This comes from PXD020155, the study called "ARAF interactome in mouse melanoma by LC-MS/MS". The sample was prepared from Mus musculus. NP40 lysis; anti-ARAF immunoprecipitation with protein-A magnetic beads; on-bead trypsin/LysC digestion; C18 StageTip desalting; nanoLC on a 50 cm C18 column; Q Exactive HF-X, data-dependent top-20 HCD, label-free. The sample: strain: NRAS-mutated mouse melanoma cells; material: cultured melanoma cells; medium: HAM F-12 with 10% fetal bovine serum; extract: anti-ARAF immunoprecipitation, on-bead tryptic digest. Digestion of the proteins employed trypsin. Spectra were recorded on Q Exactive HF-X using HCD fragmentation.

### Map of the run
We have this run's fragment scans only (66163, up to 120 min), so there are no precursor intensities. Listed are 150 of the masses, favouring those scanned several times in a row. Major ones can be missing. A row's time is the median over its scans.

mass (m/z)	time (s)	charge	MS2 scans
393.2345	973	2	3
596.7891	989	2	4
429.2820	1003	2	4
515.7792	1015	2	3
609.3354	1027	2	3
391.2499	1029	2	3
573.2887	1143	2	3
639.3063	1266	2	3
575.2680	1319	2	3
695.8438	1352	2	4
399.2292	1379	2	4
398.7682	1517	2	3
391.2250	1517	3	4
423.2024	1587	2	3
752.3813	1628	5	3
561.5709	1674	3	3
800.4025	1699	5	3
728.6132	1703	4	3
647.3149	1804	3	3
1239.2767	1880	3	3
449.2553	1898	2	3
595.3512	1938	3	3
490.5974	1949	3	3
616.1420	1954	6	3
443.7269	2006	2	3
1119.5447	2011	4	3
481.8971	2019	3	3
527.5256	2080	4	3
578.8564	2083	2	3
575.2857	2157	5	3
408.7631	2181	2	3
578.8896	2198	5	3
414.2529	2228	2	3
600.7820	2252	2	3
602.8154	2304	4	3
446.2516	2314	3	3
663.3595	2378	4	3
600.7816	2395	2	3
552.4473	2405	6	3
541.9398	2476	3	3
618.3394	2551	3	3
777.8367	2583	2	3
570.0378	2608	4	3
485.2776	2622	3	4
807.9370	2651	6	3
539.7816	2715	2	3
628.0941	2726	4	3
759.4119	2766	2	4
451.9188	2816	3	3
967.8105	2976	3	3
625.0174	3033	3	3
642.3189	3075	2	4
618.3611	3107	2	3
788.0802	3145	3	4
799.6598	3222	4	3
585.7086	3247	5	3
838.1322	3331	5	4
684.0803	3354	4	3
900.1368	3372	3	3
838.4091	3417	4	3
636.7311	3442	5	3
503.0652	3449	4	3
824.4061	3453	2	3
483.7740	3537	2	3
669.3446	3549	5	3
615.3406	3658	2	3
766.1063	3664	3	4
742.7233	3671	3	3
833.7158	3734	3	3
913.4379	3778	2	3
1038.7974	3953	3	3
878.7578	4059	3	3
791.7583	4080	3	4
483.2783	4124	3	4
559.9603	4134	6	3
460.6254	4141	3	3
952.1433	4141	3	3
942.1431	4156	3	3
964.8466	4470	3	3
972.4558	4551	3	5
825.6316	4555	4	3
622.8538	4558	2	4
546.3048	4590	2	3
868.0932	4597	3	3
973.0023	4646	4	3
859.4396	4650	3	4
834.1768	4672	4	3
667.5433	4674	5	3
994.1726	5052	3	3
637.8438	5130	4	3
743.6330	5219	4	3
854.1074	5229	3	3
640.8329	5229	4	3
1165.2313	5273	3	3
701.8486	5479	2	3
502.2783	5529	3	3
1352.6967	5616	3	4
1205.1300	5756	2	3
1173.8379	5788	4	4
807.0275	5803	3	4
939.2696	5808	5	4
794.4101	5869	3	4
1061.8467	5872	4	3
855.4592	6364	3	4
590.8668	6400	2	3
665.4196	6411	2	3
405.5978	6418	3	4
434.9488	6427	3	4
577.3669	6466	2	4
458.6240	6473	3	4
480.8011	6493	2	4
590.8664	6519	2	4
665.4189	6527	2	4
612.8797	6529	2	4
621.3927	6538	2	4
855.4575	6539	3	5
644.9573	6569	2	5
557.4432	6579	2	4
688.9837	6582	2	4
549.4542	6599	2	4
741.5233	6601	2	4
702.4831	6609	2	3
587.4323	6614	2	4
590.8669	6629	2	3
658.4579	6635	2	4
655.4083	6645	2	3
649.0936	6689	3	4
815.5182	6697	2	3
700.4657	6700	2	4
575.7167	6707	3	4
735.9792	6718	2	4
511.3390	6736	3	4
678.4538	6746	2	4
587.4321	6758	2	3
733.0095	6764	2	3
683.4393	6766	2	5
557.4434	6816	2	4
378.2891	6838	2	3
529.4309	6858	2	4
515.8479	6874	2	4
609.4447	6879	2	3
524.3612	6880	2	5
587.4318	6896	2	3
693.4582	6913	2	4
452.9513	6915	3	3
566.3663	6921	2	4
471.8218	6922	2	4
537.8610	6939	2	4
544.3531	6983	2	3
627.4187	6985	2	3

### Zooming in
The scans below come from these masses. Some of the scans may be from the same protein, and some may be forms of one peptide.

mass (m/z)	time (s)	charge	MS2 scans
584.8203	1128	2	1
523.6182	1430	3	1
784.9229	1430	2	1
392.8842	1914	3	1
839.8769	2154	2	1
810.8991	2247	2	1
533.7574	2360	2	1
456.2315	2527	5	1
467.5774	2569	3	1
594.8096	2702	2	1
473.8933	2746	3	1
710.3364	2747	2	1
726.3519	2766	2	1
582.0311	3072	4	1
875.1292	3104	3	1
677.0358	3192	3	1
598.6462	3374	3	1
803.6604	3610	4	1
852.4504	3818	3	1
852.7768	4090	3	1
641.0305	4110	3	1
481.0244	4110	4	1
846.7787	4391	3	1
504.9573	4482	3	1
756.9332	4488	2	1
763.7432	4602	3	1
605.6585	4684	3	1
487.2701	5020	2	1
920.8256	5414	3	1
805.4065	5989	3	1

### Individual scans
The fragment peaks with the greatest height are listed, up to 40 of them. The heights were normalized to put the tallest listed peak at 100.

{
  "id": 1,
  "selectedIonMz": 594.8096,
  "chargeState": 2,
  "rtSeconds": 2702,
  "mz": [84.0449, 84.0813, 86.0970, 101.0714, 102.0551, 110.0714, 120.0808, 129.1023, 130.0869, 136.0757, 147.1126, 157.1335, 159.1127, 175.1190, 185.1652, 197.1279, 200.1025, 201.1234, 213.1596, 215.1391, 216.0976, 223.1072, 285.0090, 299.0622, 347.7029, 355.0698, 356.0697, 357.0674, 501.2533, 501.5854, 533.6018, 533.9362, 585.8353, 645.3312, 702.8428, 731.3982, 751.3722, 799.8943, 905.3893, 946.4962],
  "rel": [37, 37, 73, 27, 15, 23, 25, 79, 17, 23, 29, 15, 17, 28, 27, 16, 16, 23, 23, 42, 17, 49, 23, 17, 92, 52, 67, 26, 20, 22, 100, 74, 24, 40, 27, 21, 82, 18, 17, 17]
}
Suggested sequence: ELSQEVENLK, probability 90%
Source protein: Filamin A-interacting protein 1-like (Filip1l, Q6P6L0)
Fragment ions: immonium E-H2O at 84.0449, immonium K-NH3 at 84.0813, immonium L/I at 86.0970, immonium Q at 101.0714, a1 at 102.0551, y1-H2O at 129.1023, y1-NH3 at 130.0869, y1 at 147.1126, a2 at 215.1391, y6 at 731.3982, y8 at 946.4962

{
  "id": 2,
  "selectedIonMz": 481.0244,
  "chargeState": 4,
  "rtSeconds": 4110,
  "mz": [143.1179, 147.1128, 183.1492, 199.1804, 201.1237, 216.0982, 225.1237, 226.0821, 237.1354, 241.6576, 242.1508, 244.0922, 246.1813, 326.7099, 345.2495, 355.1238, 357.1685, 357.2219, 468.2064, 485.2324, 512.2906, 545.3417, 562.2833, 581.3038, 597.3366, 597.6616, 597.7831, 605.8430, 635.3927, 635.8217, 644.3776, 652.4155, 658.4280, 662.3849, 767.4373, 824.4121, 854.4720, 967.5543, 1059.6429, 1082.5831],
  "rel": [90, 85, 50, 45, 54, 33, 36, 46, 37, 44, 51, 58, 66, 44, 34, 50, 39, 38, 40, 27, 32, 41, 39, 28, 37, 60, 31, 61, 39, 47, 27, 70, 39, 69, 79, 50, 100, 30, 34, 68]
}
Suggested sequence: LQNEILKDLSDGIHVVK, probability 99%
Source protein: Cytoskeleton-associated protein 4 (Ckap4, Q8BMK4)
Fragment ions: y1 at 147.1128, internal LS at 201.1237, internal NE-CO at 216.0982, b2-NH3 at 225.1237, internal NE-H2O at 226.0821, internal HV at 237.1354, y4++ at 241.6576, b2 at 242.1508, internal NE at 244.0922, y2 at 246.1813, y6++ at 326.7099, y3 at 345.2495, b4-NH3 at 468.2064, b4 at 485.2324, y11++ at 605.8430, y6-NH3 at 635.3927, y6 at 652.4155, y12++ at 662.3849, y7 at 767.4373, y8 at 854.4720, y9 at 967.5543, y10 at 1082.5831

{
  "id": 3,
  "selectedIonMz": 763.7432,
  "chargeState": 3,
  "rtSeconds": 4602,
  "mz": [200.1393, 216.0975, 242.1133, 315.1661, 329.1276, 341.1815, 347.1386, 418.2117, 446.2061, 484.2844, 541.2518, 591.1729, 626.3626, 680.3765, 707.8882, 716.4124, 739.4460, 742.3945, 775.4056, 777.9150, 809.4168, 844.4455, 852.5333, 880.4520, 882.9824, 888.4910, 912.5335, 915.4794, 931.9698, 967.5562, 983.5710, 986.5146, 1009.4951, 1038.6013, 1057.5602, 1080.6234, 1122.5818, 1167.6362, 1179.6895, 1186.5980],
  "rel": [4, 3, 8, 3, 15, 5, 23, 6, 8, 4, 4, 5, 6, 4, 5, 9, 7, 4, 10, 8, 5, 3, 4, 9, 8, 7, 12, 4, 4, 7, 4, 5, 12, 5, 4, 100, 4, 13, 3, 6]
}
Suggested sequence: RLVEQLLDAEIEAEEFTRK, probability 99%
Source protein: Transcription initiation factor TFIID subunit 4B (Taf4b, G5E8Z2)
Fragment ions: b8++ at 484.2844, b5 at 626.3626, y5 at 680.3765, b6 at 739.4460, y6 at 809.4168, b7 at 852.5333, y7 at 880.4520, b8 at 967.5562, y8 at 1009.4951, b9 at 1038.6013, y9 at 1122.5818, b10 at 1167.6362
Further peaks fit a co-eluting peptide: MSQVPAPVPLMSLR/2 at m/z 763.42, with b3 at 347.1386, b4 at 446.2061, y6 at 716.4124, y8 at 912.5335, y9 at 983.5710, y10 at 1080.6234, y11 at 1179.6895

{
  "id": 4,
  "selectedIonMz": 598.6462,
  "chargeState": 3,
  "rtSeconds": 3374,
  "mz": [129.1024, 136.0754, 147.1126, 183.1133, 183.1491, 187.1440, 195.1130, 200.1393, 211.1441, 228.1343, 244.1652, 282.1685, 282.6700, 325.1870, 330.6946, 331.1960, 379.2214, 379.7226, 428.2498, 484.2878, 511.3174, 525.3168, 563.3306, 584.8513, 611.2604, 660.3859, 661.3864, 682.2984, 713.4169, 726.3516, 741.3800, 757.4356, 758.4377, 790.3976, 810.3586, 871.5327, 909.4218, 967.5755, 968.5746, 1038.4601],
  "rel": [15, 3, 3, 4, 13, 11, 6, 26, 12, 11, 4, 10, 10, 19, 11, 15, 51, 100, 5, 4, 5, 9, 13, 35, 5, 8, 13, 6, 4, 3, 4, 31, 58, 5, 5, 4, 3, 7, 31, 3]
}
Suggested sequence: TLKDAVKEVQASMMSR, probability 90%
Source protein: Cytoskeleton-associated protein 4 (Ckap4, Q8BMK4)
Fragment ions: a2 at 187.1440, y5 at 611.2604, y6 at 682.2984, y13++ at 726.3516, y14++ at 790.3976, y7 at 810.3586, y8 at 909.4218, y9 at 1038.4601

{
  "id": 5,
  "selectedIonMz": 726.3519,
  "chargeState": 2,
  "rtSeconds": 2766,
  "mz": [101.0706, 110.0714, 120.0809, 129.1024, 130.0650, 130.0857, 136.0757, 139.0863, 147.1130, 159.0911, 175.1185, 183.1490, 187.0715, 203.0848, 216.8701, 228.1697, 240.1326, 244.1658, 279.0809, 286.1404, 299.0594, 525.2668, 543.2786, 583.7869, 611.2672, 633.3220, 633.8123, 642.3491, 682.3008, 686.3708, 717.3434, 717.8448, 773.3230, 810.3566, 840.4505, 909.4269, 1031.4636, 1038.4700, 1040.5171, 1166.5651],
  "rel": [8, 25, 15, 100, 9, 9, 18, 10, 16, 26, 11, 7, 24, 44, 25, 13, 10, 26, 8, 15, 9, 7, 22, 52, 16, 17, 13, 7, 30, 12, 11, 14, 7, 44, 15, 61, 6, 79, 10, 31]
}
Against scan 4, this peptide measures about 342.23 Da lighter. Recurring here: that scan's y5, y6, y7, y8 and y9.
Suggested sequence: DAVKEVQASMMSR, probability 99%
Source protein: Cytoskeleton-associated protein 4 (Ckap4, Q8BMK4)
Fragment ions: immonium Q at 101.0706, y1 at 175.1185, b2 at 187.0715, internal VK at 228.1697, b3 at 286.1404, b5-H2O at 525.2668, b5 at 543.2786, y10++ at 583.7869, y5 at 611.2672, y11++ at 633.3220, b6 at 642.3491, y6 at 682.3008, precursor-H2O++ at 717.3434, precursor-NH3++ at 717.8448, y7 at 810.3566, y8 at 909.4269, y9 at 1038.4700, y10 at 1166.5651

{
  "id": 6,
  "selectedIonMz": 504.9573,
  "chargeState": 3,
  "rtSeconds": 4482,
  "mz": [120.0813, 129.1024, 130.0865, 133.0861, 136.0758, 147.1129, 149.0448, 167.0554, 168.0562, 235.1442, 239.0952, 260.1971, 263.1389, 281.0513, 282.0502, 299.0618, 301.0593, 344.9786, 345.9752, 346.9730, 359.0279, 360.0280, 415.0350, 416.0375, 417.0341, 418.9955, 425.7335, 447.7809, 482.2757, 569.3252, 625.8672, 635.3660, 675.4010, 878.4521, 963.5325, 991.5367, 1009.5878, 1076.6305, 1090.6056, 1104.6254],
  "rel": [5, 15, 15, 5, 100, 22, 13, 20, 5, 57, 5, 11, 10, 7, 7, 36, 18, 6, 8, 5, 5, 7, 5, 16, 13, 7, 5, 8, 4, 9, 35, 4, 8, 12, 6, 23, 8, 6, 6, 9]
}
Suggested sequence: YVLQDARFFLIK, probability 99%
Source protein: YTH domain-containing protein 1 (Ythdc1, E9Q5K9)
Fragment ions: immonium F at 120.0813, y1-H2O at 129.1024, y1-NH3 at 130.0865, immonium Y at 136.0758, y1 at 147.1129, a2 at 235.1442, y2 at 260.1971, b2 at 263.1389, y7++ at 447.7809, y9++ at 569.3252, y10++ at 625.8672, y11++ at 675.4010, y8 at 1009.5878

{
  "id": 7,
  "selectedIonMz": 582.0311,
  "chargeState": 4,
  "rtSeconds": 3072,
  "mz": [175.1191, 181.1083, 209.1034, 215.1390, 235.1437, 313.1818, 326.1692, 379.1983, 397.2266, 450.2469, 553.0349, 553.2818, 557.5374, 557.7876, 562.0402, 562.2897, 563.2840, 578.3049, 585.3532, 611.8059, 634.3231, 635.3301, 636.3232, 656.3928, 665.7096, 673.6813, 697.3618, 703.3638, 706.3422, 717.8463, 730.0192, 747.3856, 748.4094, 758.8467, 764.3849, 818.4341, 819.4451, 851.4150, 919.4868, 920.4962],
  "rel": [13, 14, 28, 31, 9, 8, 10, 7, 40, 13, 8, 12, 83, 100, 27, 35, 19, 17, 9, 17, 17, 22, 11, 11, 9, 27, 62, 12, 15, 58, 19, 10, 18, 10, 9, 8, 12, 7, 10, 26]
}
Suggested sequence: HAIFRVS[Phospho]PDRQSSWQFQR, probability 98%
Source protein: Filamin A-interacting protein 1-like (Filip1l, Q6P6L0)
Fragment ions: y1 at 175.1191, a2 at 181.1083, b2 at 209.1034, b5++ at 313.1818, b7-H3PO4++ at 397.2266, y3 at 450.2469, precursor-H3PO4++++ at 557.5374, precursor-H3PO4++++ M+1 at 557.7876, y4 at 578.3049, y9++ at 611.8059, y16+++ at 706.3422, y11++ at 717.8463, y17+++ at 730.0192, y5 at 764.3849, y6 at 851.4150

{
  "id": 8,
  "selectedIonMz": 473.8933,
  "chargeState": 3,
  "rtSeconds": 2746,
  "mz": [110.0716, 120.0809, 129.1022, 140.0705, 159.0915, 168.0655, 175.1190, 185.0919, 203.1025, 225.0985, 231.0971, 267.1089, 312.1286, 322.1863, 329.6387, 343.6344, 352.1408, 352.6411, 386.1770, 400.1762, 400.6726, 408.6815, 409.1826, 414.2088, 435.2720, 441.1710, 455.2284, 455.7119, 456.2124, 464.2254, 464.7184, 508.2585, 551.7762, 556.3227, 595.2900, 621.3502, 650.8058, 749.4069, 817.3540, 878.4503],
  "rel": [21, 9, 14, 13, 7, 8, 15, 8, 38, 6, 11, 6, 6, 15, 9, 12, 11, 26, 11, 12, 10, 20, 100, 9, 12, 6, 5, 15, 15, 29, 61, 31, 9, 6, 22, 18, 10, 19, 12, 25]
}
Suggested sequence: TESSHEQWLFR, probability 99%
Source protein: Filamin A-interacting protein 1-like (Filip1l, Q6P6L0)
Fragment ions: immonium H at 110.0716, immonium F at 120.0809, immonium W at 159.0915, y1 at 175.1190, a2 at 203.1025, b2 at 231.0971, internal SSH at 312.1286, y2 at 322.1863, y3 at 435.2720, internal ESSH at 441.1710, y7++ at 508.2585, y8++ at 551.7762, y9++ at 595.2900, y4 at 621.3502, y10-H2O++ at 650.8058, y5 at 749.4069, y6 at 878.4503

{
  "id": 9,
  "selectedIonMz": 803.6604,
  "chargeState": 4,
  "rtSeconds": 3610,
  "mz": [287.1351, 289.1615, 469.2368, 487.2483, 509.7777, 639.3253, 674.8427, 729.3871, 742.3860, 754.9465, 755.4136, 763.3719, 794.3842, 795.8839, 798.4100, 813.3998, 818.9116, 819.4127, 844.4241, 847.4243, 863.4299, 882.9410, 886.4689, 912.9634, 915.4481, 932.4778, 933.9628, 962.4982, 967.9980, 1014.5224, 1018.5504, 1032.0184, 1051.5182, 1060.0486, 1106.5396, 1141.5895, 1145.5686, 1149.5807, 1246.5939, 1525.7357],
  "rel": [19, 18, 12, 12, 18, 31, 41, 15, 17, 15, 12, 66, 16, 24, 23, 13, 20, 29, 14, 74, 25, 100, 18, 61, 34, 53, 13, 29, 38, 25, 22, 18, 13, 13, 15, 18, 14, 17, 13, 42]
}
Suggested sequence: IHIHLGSPYMQAVAGPMRPASPSAPLQDNR, probability 90%
Source protein: Filamin A-interacting protein 1-like (Filip1l, Q6P6L0)
Fragment ions: y2 at 289.1615, b9++ at 509.7777, b11++ at 639.3253, b12++ at 674.8427, y6 at 742.3860, y15++ at 818.9116, y15++ M+1 at 819.4127, y16++ at 847.4243, y17++ at 882.9410, y18++ at 932.4778, y19++ at 967.9980, b9 at 1018.5504, y20++ at 1032.0184, b10 at 1149.5807

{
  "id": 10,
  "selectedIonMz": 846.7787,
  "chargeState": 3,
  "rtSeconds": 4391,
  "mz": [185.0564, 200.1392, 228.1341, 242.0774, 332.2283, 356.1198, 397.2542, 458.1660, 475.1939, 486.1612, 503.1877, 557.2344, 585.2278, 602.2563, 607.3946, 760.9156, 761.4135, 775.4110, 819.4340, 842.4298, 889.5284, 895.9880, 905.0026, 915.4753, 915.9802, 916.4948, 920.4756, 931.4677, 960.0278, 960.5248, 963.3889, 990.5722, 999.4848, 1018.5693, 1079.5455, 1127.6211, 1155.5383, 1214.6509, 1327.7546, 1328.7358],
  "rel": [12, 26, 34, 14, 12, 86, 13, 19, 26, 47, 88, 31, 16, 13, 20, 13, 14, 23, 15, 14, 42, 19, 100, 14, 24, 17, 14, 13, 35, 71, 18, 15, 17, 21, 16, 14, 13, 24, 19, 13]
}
Suggested sequence: SN[Ammonia-loss]GNFVQPGDLVLSHTPGQPLHIK, probability 65%; SNGN[Ammonia-loss]FVQPGDLVLSHTPGQPLHIK, probability 5%
The peaks do not settle the modification site.
Source protein: Filamin A-interacting protein 1-like (Filip1l, Q6P6L0), if the peptide is right
Fragment ions, taking the likeliest candidate: b2 at 185.0564, internal VQ-CO at 200.1392, internal VQ at 228.1341, b3 at 242.0774, b4 at 356.1198, y3 at 397.2542, a5 at 475.1939, b5-NH3 at 486.1612, b5 at 503.1877, b6-NH3 at 585.2278, b6 at 602.2563, y5 at 607.3946, y8 at 889.5284, y17-H2O++ at 895.9880, y17++ at 905.0026, y18-H2O++ at 960.0278, y18-NH3++ at 960.5248, y9 at 990.5722, y19++ at 1018.5693, y10 at 1127.6211, y11 at 1214.6509, y12 at 1327.7546

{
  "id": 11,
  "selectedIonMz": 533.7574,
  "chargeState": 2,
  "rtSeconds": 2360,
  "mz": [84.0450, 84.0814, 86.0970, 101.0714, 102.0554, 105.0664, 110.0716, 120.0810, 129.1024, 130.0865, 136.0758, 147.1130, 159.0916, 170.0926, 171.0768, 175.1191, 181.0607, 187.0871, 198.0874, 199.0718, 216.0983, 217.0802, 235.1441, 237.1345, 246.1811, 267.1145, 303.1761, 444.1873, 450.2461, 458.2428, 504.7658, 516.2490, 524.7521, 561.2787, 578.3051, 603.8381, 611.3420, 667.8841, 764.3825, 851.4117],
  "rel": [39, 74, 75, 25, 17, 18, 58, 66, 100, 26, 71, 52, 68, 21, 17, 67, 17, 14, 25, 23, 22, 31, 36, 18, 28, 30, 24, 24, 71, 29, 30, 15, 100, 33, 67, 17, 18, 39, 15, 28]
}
Compared with scan 7, this peptide measures about 1258.60 Da lighter. The peaks in common include that scan's y1, y3, y4, y5 and y6.
Suggested sequence: QSSWQFQR, probability 99%
Source protein: Filamin A-interacting protein 1-like (Filip1l, Q6P6L0)
Fragment ions: immonium Q-NH3 at 84.0450, a1 at 101.0714, immonium F at 120.0810, immonium W at 159.0916, y1 at 175.1191, b2-H2O at 198.0874, b2-NH3 at 199.0718, b2 at 216.0983, y2 at 303.1761, y3 at 450.2461, precursor-H2O++ at 524.7521, y4-NH3 at 561.2787, y4 at 578.3051, y5 at 764.3825, y6 at 851.4117

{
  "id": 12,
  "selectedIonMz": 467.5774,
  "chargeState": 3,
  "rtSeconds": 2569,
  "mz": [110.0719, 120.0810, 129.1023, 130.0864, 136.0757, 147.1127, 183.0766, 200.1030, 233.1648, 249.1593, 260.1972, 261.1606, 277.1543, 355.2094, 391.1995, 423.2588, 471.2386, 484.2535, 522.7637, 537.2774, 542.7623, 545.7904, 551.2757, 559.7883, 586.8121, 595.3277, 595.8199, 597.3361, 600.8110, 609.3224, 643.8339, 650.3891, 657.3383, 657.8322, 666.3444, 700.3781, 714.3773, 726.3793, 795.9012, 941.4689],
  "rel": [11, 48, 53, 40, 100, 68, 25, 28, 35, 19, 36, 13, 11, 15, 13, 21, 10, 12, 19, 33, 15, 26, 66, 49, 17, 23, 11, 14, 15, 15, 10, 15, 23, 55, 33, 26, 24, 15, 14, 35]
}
Suggested sequence: AQFLSQELEHAK, probability 99%
Source protein: Filamin A-interacting protein 1-like (Filip1l, Q6P6L0)
Fragment ions: immonium H at 110.0719, immonium F at 120.0810, y1-H2O at 129.1023, y1-NH3 at 130.0864, y1 at 147.1127, b2-NH3 at 183.0766, b2 at 200.1030, y3 at 355.2094, y8++ at 471.2386, y4 at 484.2535, y5 at 597.3361, b6-H2O at 657.3383, y6 at 726.3793, y8 at 941.4689

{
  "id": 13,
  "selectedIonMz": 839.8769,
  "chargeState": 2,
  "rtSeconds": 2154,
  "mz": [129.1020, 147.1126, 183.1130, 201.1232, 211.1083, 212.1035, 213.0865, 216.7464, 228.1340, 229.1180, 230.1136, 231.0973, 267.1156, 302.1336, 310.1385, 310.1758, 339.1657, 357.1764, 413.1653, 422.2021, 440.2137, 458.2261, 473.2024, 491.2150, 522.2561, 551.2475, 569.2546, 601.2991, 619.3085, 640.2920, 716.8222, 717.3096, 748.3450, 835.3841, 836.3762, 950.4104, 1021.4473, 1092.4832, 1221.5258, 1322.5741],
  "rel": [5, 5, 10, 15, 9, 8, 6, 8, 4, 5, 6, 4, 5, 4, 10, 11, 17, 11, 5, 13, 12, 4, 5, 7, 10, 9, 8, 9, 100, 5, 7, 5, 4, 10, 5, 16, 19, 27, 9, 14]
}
Suggested sequence: EVQTEAADSEPPDYK, probability 99%
Source protein: Filamin A-interacting protein 1-like (Filip1l, Q6P6L0)
Fragment ions: y1-H2O at 129.1020, y1 at 147.1126, a2 at 201.1232, b2-H2O at 211.1083, internal QT-H2O at 212.1035, internal PD at 213.0865, internal VQ at 228.1340, b2 at 229.1180, internal QT at 230.1136, internal TE at 231.0973, internal TEA at 302.1336, internal PPD at 310.1385, y2 at 310.1758, b3-H2O at 339.1657, b3 at 357.1764, b4-H2O at 440.2137, b4 at 458.2261, internal PPDY at 473.2024, y4 at 522.2561, b5-H2O at 569.2546, y5-H2O at 601.2991, y5 at 619.3085, b6-H2O at 640.2920, y13-NH3++ at 717.3096, y6 at 748.3450, y7 at 835.3841, y8 at 950.4104, y9 at 1021.4473, y10 at 1092.4832, y11 at 1221.5258, y12 at 1322.5741

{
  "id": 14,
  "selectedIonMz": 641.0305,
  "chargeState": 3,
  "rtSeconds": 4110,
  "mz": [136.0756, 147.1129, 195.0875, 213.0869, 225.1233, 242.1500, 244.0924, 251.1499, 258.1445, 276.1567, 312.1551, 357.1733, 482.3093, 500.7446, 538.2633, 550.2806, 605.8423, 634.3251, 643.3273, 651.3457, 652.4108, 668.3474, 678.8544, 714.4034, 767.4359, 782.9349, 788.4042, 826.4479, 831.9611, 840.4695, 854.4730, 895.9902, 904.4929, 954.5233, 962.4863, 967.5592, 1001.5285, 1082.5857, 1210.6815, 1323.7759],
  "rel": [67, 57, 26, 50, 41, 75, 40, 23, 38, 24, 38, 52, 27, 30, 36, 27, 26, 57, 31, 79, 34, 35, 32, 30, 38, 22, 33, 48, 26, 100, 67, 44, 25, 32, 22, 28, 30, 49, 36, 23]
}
Same neutral mass as scan 2, in a different charge state and at about the same time. Recurring here: that scan's b2, y1, y6, y7, y8, y9, y10 and y11++.
Suggested sequence: LQNEILKDLSDGIHVVK, probability 99%
Source protein: Cytoskeleton-associated protein 4 (Ckap4, Q8BMK4)
Fragment ions: y1 at 147.1129, b2-NH3 at 225.1233, b2 at 242.1500, internal NE at 244.0924, internal IH at 251.1499, y4 at 482.3093, y11++ at 605.8423, y6 at 652.4108, y7 at 767.4359, y15-NH3++ at 831.9611, y15++ at 840.4695, y8 at 854.4730, y16-NH3++ at 895.9902, y16++ at 904.4929, b8 at 954.5233, y9 at 967.5592, y10 at 1082.5857, y11 at 1210.6815, y12 at 1323.7759

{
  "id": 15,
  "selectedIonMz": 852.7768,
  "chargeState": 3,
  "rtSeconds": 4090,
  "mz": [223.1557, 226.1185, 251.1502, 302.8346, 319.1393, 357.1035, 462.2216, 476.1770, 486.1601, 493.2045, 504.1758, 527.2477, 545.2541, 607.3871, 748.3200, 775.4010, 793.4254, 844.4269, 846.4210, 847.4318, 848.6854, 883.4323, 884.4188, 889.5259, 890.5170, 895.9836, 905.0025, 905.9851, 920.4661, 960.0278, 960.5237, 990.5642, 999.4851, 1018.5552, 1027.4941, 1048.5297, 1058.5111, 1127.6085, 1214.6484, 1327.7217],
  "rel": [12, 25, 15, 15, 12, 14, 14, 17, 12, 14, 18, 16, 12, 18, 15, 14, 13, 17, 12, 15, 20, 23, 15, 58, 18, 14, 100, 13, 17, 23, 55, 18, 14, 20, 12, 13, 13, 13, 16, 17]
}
Suggested sequence: SN[Deamidated]GNFVQPGDLVLSHTPGQPLHIK, probability 85%
Source protein: Filamin A-interacting protein 1-like (Filip1l, Q6P6L0)
Fragment ions: internal QP at 226.1185, internal LH at 251.1502, internal GNF at 319.1393, b4-NH3 at 357.1035, b5-NH3 at 504.1758, y5 at 607.3871, b7 at 748.3200, y8 at 889.5259, y17-H2O++ at 895.9836, y17++ at 905.0025, y18-H2O++ at 960.0278, y18-NH3++ at 960.5237, y9 at 990.5642, y19++ at 1018.5552, y10 at 1127.6085, y11 at 1214.6484, y12 at 1327.7217

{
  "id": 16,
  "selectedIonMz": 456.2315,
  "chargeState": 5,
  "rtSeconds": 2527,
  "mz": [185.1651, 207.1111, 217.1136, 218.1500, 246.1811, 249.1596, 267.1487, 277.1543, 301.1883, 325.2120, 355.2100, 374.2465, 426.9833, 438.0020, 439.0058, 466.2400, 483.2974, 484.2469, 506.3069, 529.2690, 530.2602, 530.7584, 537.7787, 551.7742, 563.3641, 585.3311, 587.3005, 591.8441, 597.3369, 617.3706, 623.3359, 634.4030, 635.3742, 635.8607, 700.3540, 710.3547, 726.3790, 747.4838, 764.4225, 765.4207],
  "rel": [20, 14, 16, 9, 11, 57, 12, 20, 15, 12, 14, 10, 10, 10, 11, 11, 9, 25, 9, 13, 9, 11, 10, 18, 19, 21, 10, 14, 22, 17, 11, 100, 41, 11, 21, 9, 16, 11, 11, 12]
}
Relative to scan 12, this peptide measures about 876.41 Da heavier. Shared peaks include scan 12's y3, y4, y5 and y6.
Suggested sequence: YANERDKAQFLSQELEHAK, probability 90%
Source protein: Filamin A-interacting protein 1-like (Filip1l, Q6P6L0)
Fragment ions: a2 at 207.1111, y2 at 218.1500, y3 at 355.2100, y4-H2O at 466.2400, y4 at 484.2469, y5 at 597.3369, y6 at 726.3790

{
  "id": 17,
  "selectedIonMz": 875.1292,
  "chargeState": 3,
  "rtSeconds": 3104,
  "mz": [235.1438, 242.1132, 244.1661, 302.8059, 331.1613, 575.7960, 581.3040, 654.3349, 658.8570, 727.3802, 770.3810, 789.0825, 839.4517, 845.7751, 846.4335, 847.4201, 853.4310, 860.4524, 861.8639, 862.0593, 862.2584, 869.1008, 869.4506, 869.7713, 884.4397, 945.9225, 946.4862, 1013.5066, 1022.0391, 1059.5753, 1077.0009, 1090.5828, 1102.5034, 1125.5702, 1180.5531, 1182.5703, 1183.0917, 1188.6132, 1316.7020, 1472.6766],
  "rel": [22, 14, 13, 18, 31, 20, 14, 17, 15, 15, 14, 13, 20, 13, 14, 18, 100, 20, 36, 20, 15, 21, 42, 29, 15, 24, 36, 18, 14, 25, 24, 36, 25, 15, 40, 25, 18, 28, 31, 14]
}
Suggested sequence: STAALHQENNKIKELSQEVENLK, probability 90%
Source protein: Filamin A-interacting protein 1-like (Filip1l, Q6P6L0)
Fragment ions: b3-H2O at 242.1132, b4 at 331.1613, b6 at 581.3040, b12++ at 654.3349, y11++ at 658.8570, b15++ at 839.4517, precursor-NH3+++ at 869.4506, y8 at 946.4862, y17++ at 1022.0391, y9 at 1059.5753, y18++ at 1090.5828, b20++ at 1125.5702, y10 at 1188.6132, y11 at 1316.7020

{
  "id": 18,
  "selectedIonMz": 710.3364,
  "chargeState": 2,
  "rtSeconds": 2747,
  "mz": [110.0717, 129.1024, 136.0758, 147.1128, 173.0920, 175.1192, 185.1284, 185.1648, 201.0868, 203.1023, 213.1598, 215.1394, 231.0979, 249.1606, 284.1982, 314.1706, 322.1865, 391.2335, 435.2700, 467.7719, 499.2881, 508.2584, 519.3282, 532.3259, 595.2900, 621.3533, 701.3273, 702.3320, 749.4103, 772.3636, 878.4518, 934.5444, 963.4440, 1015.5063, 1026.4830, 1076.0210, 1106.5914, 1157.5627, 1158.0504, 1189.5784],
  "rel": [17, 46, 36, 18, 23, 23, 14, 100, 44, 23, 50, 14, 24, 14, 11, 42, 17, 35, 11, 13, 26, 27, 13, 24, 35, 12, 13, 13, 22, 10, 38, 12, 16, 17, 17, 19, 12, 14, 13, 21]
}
The same neutral mass as scan 8, in a different charge state and at about the same time. The peaks in common include scan 8's y1, y2, y3, y4, y5, y6, y7++ and y9++.
Suggested sequence: TESSHEQWLFR, probability 99%
Source protein: Filamin A-interacting protein 1-like (Filip1l, Q6P6L0)
Fragment ions: immonium H at 110.0717, y1 at 175.1192, a2 at 203.1023, b2 at 231.0979, y2 at 322.1865, y3 at 435.2700, y7++ at 508.2584, y9++ at 595.2900, y4 at 621.3533, precursor-H2O++ at 701.3273, y5 at 749.4103, y6 at 878.4518, y7 at 1015.5063, y9 at 1189.5784

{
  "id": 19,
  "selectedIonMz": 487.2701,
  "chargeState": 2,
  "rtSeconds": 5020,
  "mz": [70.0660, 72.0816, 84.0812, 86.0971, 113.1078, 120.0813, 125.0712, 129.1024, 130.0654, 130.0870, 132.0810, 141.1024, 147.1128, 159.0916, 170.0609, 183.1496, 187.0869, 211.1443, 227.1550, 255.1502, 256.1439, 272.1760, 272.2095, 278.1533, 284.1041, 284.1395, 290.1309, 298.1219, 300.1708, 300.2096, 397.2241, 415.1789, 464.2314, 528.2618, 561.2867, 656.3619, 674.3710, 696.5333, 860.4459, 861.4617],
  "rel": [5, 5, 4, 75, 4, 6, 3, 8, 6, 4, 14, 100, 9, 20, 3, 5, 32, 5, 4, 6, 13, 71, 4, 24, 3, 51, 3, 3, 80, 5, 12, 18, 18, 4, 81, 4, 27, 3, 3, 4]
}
Suggested sequence: LWIPWMK, probability 99%
Source protein: Filamin A-interacting protein 1-like (Filip1l, Q6P6L0)
Fragment ions: immonium P at 70.0660, immonium K-NH3 at 84.0812, immonium L/I at 86.0971, y1-H2O at 129.1024, y1-NH3 at 130.0870, y1 at 147.1128, immonium W at 159.0916, internal IP-CO at 183.1496, internal IP at 211.1443, internal PW-CO at 256.1439, a2 at 272.1760, y2 at 278.1533, internal PW at 284.1395, b2 at 300.1708, internal WIP at 397.2241, internal PWM at 415.1789, y3 at 464.2314, internal IPWM at 528.2618, y4 at 561.2867, y5 at 674.3710, y6 at 860.4459

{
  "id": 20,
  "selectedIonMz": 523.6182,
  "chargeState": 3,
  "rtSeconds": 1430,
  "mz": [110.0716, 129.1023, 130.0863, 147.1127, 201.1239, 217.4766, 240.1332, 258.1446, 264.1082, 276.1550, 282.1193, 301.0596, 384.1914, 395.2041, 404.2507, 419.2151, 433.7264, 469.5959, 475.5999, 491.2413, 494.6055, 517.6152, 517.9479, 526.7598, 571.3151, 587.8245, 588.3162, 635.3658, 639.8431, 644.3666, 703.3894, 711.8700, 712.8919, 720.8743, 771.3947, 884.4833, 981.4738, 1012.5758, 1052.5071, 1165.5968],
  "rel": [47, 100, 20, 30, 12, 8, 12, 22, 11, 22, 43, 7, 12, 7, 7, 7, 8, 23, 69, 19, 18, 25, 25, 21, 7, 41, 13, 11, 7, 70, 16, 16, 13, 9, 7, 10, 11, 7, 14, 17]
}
Suggested sequence: SGHLSREVDALKEK, probability 99%
Source protein: Filamin A-interacting protein 1-like (Filip1l, Q6P6L0)
Fragment ions: immonium H at 110.0716, y1-H2O at 129.1023, y1-NH3 at 130.0863, y1 at 147.1127, internal LS at 201.1239, y2-H2O at 258.1446, b3-H2O at 264.1082, y2 at 276.1550, b3 at 282.1193, b7++ at 384.1914, b4 at 395.2041, y3 at 404.2507, b8++ at 433.7264, y12+++ at 475.5999, b9++ at 491.2413, y13+++ at 494.6055, precursor-H2O+++ at 517.6152, precursor-H2O+++ M+1 at 517.9479, b10++ at 526.7598, y10++ at 587.8245, y11-H2O++ at 635.3658, y11++ at 644.3666, b13++ at 711.8700, y12++ at 712.8919, b9 at 981.4738, b10 at 1052.5071, b11 at 1165.5968

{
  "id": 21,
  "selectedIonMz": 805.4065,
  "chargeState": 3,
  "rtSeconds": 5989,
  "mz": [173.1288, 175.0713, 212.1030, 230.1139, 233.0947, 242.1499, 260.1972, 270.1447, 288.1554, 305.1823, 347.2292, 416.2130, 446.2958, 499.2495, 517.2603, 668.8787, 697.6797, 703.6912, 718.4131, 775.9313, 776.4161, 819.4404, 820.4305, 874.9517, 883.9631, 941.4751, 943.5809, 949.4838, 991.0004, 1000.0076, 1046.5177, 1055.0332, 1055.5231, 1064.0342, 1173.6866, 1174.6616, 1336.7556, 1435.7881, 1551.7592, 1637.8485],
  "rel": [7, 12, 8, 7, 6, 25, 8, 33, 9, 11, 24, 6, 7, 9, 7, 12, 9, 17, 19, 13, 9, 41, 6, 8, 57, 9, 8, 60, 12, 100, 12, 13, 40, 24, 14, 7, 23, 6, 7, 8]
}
Suggested sequence: SSLQTMESDVYTEVRELVSLK, probability 99%
Source protein: Cytoskeleton-associated protein 4 (Ckap4, Q8BMK4)
Fragment ions: b2 at 175.0713, internal QT-H2O at 212.1030, internal QT at 230.1139, internal TM at 233.0947, internal LQ at 242.1499, y2 at 260.1972, b3-H2O at 270.1447, b3 at 288.1554, y3 at 347.2292, b4 at 416.2130, y4 at 446.2958, b5-H2O at 499.2495, b5 at 517.2603, y11++ at 668.8787, y12++ at 718.4131, y13++ at 775.9313, y14++ at 819.4404, y15-H2O++ at 874.9517, y15++ at 883.9631, y16++ at 949.4838, y17-H2O++ at 991.0004, y17++ at 1000.0076, y18-H2O++ at 1055.0332, y18-NH3++ at 1055.5231, y18++ at 1064.0342, y10 at 1173.6866, y11 at 1336.7556

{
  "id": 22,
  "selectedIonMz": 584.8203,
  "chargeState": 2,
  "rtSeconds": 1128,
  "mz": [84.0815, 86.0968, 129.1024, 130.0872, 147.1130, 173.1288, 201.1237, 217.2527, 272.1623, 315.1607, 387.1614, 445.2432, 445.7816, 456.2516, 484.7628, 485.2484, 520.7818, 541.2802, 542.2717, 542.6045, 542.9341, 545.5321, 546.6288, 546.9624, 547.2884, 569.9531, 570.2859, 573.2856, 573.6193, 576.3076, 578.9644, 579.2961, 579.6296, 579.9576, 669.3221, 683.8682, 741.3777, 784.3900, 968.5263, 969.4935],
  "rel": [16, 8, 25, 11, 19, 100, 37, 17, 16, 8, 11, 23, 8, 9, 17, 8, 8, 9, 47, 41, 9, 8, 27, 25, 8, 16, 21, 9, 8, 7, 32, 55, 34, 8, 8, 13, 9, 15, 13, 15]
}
Suggested sequence: SIAIENKEHK, probability 90%
Source protein: Zinc finger protein 281 (Znf281, Q99LI5)
Fragment ions: immonium K-NH3 at 84.0815, immonium L/I at 86.0968, y1-H2O at 129.1024, y1-NH3 at 130.0872, y1 at 147.1130, a2 at 173.1288, b2 at 201.1237, b3 at 272.1623, y8++ at 484.7628, precursor-NH3++ at 576.3076, y6 at 784.3900, y8 at 968.5263

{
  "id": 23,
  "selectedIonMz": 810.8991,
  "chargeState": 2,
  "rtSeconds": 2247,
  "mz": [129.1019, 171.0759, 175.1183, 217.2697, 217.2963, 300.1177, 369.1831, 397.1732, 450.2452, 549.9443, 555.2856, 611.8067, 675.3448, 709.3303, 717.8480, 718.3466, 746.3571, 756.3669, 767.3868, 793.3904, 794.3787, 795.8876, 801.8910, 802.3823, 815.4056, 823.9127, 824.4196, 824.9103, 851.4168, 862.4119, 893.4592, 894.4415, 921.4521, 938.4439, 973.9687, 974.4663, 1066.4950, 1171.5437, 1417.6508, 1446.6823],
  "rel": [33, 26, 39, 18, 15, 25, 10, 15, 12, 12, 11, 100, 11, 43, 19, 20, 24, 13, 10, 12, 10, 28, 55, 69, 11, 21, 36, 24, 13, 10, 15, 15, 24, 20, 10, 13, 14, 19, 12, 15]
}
Compared with scan 11, the neutral mass is about 554.28 Da heavier. Shared peaks include scan 11's y1, y3 and y6.
Suggested sequence: VSPDRQSSWQFQR, probability 99%
Source protein: Filamin A-interacting protein 1-like (Filip1l, Q6P6L0)
Fragment ions: y1 at 175.1183, internal SPD at 300.1177, y3 at 450.2452, b5 at 555.2856, y9++ at 611.8067, y11-NH3++ at 709.3303, y11++ at 717.8480, y11++ M+1 at 718.3466, precursor-H2O++ at 801.8910, precursor-NH3++ at 802.3823, y6 at 851.4168, y7 at 938.4439, y8 at 1066.4950, b10 at 1171.5437, y11-NH3 at 1417.6508, b12 at 1446.6823

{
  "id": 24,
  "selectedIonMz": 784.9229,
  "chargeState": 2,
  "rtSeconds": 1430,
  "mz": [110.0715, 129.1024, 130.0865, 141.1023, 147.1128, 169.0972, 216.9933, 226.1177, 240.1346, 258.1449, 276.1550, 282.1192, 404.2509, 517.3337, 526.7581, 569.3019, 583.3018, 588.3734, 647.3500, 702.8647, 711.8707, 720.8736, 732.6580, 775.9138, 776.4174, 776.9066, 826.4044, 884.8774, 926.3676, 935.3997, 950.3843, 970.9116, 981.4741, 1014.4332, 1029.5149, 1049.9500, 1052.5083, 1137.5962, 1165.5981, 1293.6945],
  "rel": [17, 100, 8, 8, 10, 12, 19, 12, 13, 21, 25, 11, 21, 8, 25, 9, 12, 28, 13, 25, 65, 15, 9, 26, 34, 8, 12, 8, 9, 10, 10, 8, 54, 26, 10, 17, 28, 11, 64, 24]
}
Same neutral mass as scan 20, in a different charge state and at about the same time. The peaks in common include scan 20's b9, b10, b10++, b11, b13++, y1, y2 and y3.
Suggested sequence: SGHLSREVDALKEK, probability 90%
Source protein: Filamin A-interacting protein 1-like (Filip1l, Q6P6L0)
Fragment ions: immonium H at 110.0715, y1-H2O at 129.1024, y1-NH3 at 130.0865, y1 at 147.1128, y2-H2O at 258.1449, y2 at 276.1550, b3 at 282.1192, y3 at 404.2509, y4 at 517.3337, b10++ at 526.7581, b11++ at 583.3018, y5 at 588.3734, b12++ at 647.3500, b13-H2O++ at 702.8647, b13++ at 711.8707, precursor-H2O++ at 775.9138, precursor-NH3++ at 776.4174, b9 at 981.4741, b10 at 1052.5083, a11 at 1137.5962, b11 at 1165.5981, b12 at 1293.6945

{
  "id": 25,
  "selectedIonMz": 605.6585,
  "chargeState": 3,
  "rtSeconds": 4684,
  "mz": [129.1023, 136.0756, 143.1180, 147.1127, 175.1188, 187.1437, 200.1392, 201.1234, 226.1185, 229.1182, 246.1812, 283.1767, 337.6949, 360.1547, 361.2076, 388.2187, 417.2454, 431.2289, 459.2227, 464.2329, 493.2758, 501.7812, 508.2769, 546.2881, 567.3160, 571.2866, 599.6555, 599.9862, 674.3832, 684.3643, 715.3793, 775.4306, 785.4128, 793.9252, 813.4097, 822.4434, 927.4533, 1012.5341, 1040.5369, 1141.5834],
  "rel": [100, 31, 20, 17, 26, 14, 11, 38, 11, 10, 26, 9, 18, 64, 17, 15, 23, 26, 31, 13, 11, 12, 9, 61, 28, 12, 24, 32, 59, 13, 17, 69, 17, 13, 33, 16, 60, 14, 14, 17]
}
Suggested sequence: DLGREIENLTKELER, probability 99%
Source protein: Filamin A-interacting protein 1-like (Filip1l, Q6P6L0)
Fragment ions: y1 at 175.1188, a2 at 201.1234, b2 at 229.1182, y5++ at 337.6949, y6++ at 388.2187, y3 at 417.2454, b8++ at 464.2329, y8++ at 501.7812, y4 at 546.2881, y14+++ at 567.3160, b5 at 571.2866, precursor-H2O+++ at 599.6555, precursor-NH3+++ at 599.9862, y5 at 674.3832, b6 at 684.3643, y6 at 775.4306, y13-NH3++ at 785.4128, y13++ at 793.9252, b7 at 813.4097, b8 at 927.4533, b9 at 1040.5369, b10 at 1141.5834

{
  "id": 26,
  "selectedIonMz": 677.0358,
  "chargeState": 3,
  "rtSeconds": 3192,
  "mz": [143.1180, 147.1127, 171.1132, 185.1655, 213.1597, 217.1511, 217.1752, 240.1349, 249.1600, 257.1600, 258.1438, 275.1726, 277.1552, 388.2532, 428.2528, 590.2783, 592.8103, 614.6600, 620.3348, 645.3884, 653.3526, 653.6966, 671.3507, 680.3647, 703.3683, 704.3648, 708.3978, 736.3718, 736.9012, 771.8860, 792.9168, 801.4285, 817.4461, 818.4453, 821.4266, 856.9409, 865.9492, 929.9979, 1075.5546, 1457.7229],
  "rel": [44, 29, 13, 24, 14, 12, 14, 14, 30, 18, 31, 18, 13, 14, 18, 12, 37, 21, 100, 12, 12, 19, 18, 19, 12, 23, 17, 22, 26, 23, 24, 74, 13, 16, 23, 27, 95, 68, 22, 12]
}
Suggested sequence: AVKEGESELNRISEVLQK, probability 90%
Source protein: Cytoskeleton-associated protein 4 (Ckap4, Q8BMK4)
Fragment ions: a2 at 143.1180, y1 at 147.1127, b2 at 171.1132, internal VL-CO at 185.1655, internal VL at 213.1597, y2-H2O at 257.1600, y2-NH3 at 258.1438, y2 at 275.1726, y3 at 388.2532, b4 at 428.2528, y16+++ at 620.3348, y17+++ at 653.3526, y12++ at 708.3978, b14++ at 771.8860, y14-NH3++ at 792.9168, y14++ at 801.4285, b15++ at 821.4266, y15-H2O++ at 856.9409, y15++ at 865.9492, y16++ at 929.9979

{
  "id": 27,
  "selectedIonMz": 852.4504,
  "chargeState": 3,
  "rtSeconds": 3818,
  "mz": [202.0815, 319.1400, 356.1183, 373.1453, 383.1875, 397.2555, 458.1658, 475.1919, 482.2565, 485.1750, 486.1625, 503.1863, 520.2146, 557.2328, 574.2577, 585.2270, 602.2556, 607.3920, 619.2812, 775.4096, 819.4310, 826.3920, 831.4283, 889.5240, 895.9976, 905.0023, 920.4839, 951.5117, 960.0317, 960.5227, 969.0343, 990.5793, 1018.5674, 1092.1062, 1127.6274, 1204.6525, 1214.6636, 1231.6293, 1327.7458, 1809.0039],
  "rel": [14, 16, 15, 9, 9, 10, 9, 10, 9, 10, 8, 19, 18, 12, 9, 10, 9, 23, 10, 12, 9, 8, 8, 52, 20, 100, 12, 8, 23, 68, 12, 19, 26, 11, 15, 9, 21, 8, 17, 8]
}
Compared with scan 15, the neutral mass is about 0.98 Da lighter. Shared peaks include that scan's y5, y8, y9, y10, y11, y12, y17++ and y19++.
Suggested sequence: SNGNFVQPGDLVLSHTPGQPLHIK, probability 99%
Source protein: Filamin A-interacting protein 1-like (Filip1l, Q6P6L0)
Fragment ions: b2 at 202.0815, internal GNF at 319.1400, b4-NH3 at 356.1183, b4 at 373.1453, y3 at 397.2555, b5-NH3 at 503.1863, b5 at 520.2146, b6-NH3 at 602.2556, y5 at 607.3920, b6 at 619.2812, b8-H2O at 826.3920, y8 at 889.5240, y17-H2O++ at 895.9976, y17++ at 905.0023, y18-H2O++ at 960.0317, y18-NH3++ at 960.5227, y18++ at 969.0343, y9 at 990.5793, y19++ at 1018.5674, y20++ at 1092.1062, y10 at 1127.6274, y11 at 1214.6636, y12 at 1327.7458, y17 at 1809.0039

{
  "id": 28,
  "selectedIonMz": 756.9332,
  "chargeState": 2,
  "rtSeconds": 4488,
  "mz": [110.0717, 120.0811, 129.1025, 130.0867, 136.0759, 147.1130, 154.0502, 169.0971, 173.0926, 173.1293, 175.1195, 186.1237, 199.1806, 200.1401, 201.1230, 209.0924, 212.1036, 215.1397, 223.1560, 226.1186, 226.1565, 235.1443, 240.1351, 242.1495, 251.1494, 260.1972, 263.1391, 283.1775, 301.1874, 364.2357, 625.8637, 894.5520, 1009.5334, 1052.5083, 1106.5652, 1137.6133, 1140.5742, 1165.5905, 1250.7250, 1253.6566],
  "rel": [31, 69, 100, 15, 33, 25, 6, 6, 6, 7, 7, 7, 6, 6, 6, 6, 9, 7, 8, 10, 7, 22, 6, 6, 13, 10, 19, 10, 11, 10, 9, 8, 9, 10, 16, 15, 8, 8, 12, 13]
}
The same neutral mass as scan 6, at another charge and at about the same time. Recurring here: that scan's b2, y1, y2 and y10++.
Suggested sequence: YVLQDARFFLIK, probability 90%
Source protein: YTH domain-containing protein 1 (Ythdc1, E9Q5K9)
Fragment ions: immonium F at 120.0811, y1-H2O at 129.1025, y1-NH3 at 130.0867, immonium Y at 136.0759, y1 at 147.1130, a2 at 235.1443, internal LQ at 242.1495, y2 at 260.1972, b2 at 263.1391, y10++ at 625.8637, y7 at 894.5520, b9 at 1140.5742, y10 at 1250.7250, b10 at 1253.6566

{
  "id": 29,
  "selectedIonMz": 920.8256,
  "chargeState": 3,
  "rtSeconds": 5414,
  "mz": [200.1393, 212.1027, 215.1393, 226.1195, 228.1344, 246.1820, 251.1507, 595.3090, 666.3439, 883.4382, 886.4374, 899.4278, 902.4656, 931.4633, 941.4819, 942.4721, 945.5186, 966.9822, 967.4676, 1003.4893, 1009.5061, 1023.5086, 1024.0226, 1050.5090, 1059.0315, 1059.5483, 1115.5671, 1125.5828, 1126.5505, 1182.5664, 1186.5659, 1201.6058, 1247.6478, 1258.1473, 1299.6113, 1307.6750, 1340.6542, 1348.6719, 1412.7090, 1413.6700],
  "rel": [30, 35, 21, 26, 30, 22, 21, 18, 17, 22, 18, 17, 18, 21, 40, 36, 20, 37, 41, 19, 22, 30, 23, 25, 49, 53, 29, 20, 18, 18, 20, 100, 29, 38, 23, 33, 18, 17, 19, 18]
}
Suggested sequence: AGADEERAETARLSSFIGAIAIGDLVK, probability 90%
Source protein: T-complex protein 1 subunit beta (Cct2, P80314)
Fragment ions: y2 at 246.1820, b18++ at 931.4633, b19++ at 966.9822, b20++ at 1023.5086, b21-NH3++ at 1050.5090, b21++ at 1059.0315, b22++ at 1115.5671, b24++ at 1201.6058, b25++ at 1258.1473, b26++ at 1307.6750

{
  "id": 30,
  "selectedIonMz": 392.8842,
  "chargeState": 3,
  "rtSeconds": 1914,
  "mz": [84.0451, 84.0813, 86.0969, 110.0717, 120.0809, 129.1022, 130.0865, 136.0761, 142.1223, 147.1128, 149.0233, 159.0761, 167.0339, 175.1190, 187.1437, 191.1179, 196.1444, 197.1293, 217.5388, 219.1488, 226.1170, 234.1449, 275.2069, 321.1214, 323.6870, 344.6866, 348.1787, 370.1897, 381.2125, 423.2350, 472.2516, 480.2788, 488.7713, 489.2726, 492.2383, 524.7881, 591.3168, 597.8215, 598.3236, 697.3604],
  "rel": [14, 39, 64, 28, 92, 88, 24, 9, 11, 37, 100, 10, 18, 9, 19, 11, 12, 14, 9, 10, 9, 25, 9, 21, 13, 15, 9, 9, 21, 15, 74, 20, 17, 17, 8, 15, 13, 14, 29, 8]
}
Suggested sequence: RISDPQVFSK, probability 99%
Source protein: Filamin A-interacting protein 1-like (Filip1l, Q6P6L0)
Fragment ions: immonium Q-NH3 at 84.0451, immonium K-NH3 at 84.0813, immonium L/I at 86.0969, immonium F at 120.0809, y1-H2O at 129.1022, y1-NH3 at 130.0865, y1 at 147.1128, y2 at 234.1449, y6-NH3++ at 344.6866, y3 at 381.2125, b4 at 472.2516, y4 at 480.2788, y5-NH3 at 591.3168, b6 at 697.3604

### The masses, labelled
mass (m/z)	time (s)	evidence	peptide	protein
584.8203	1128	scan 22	SIAIENKEHK	Znf281
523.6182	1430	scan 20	SGHLSREVDALKEK	Filip1l
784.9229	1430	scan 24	SGHLSREVDALKEK	Filip1l
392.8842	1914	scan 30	RISDPQVFSK	Filip1l
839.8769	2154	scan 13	EVQTEAADSEPPDYK	Filip1l
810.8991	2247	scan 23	VSPDRQSSWQFQR	Filip1l
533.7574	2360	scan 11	QSSWQFQR	Filip1l
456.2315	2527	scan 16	YANERDKAQFLSQELEHAK	Filip1l
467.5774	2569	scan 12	AQFLSQELEHAK	Filip1l
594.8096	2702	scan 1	ELSQEVENLK	Filip1l
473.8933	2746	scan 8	TESSHEQWLFR	Filip1l
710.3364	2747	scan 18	TESSHEQWLFR	Filip1l
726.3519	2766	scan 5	DAVKEVQASMMSR	Ckap4
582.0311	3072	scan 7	HAIFRVS[Phospho]PDRQSSWQFQR	Filip1l
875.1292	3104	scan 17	STAALHQENNKIKELSQEVENLK	Filip1l
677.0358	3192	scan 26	AVKEGESELNRISEVLQK	Ckap4
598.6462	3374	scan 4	TLKDAVKEVQASMMSR	Ckap4
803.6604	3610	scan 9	IHIHLGSPYMQAVAGPMRPASPSAPLQDNR	Filip1l
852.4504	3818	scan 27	SNGNFVQPGDLVLSHTPGQPLHIK	Filip1l
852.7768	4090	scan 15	SN[Deamidated]GNFVQPGDLVLSHTPGQPLHIK	Filip1l
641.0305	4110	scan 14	LQNEILKDLSDGIHVVK	Ckap4
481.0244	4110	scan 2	LQNEILKDLSDGIHVVK	Ckap4
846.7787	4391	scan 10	SN[Ammonia-loss]GNFVQPGDLVLSHTPGQPLHIK (uncertain)	Filip1l, if the peptide is right
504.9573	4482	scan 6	YVLQDARFFLIK	Ythdc1
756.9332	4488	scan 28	YVLQDARFFLIK	Ythdc1
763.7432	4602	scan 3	RLVEQLLDAEIEAEEFTRK	Taf4b
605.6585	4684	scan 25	DLGREIENLTKELER	Filip1l
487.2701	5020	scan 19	LWIPWMK	Filip1l
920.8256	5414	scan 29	AGADEERAETARLSSFIGAIAIGDLVK	Cct2
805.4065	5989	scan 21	SSLQTMESDVYTEVRELVSLK	Ckap4

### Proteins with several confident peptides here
- Scans 1, 7, 8, 9, 11, 12, 13, 15, 16, 17, 18, 19, 20, 23, 24, 25, 27 and 30: 15 peptides of Filamin A-interacting protein 1-like (Filip1l, Q6P6L0). These scans cover residues 612-634, 661-679, 691-701, 710-723, 757-771, 787-811, 859-865, 880-903, 1027-1044 and 1060-1089 of its 1131 residues. Scan 10 may belong here too.
- Scans 2, 4, 5, 14, 21 and 26: 5 peptides of Cytoskeleton-associated protein 4 (Ckap4, Q8BMK4). These scans cover residues 168-202, 268-283 and 292-312 of its 575 residues.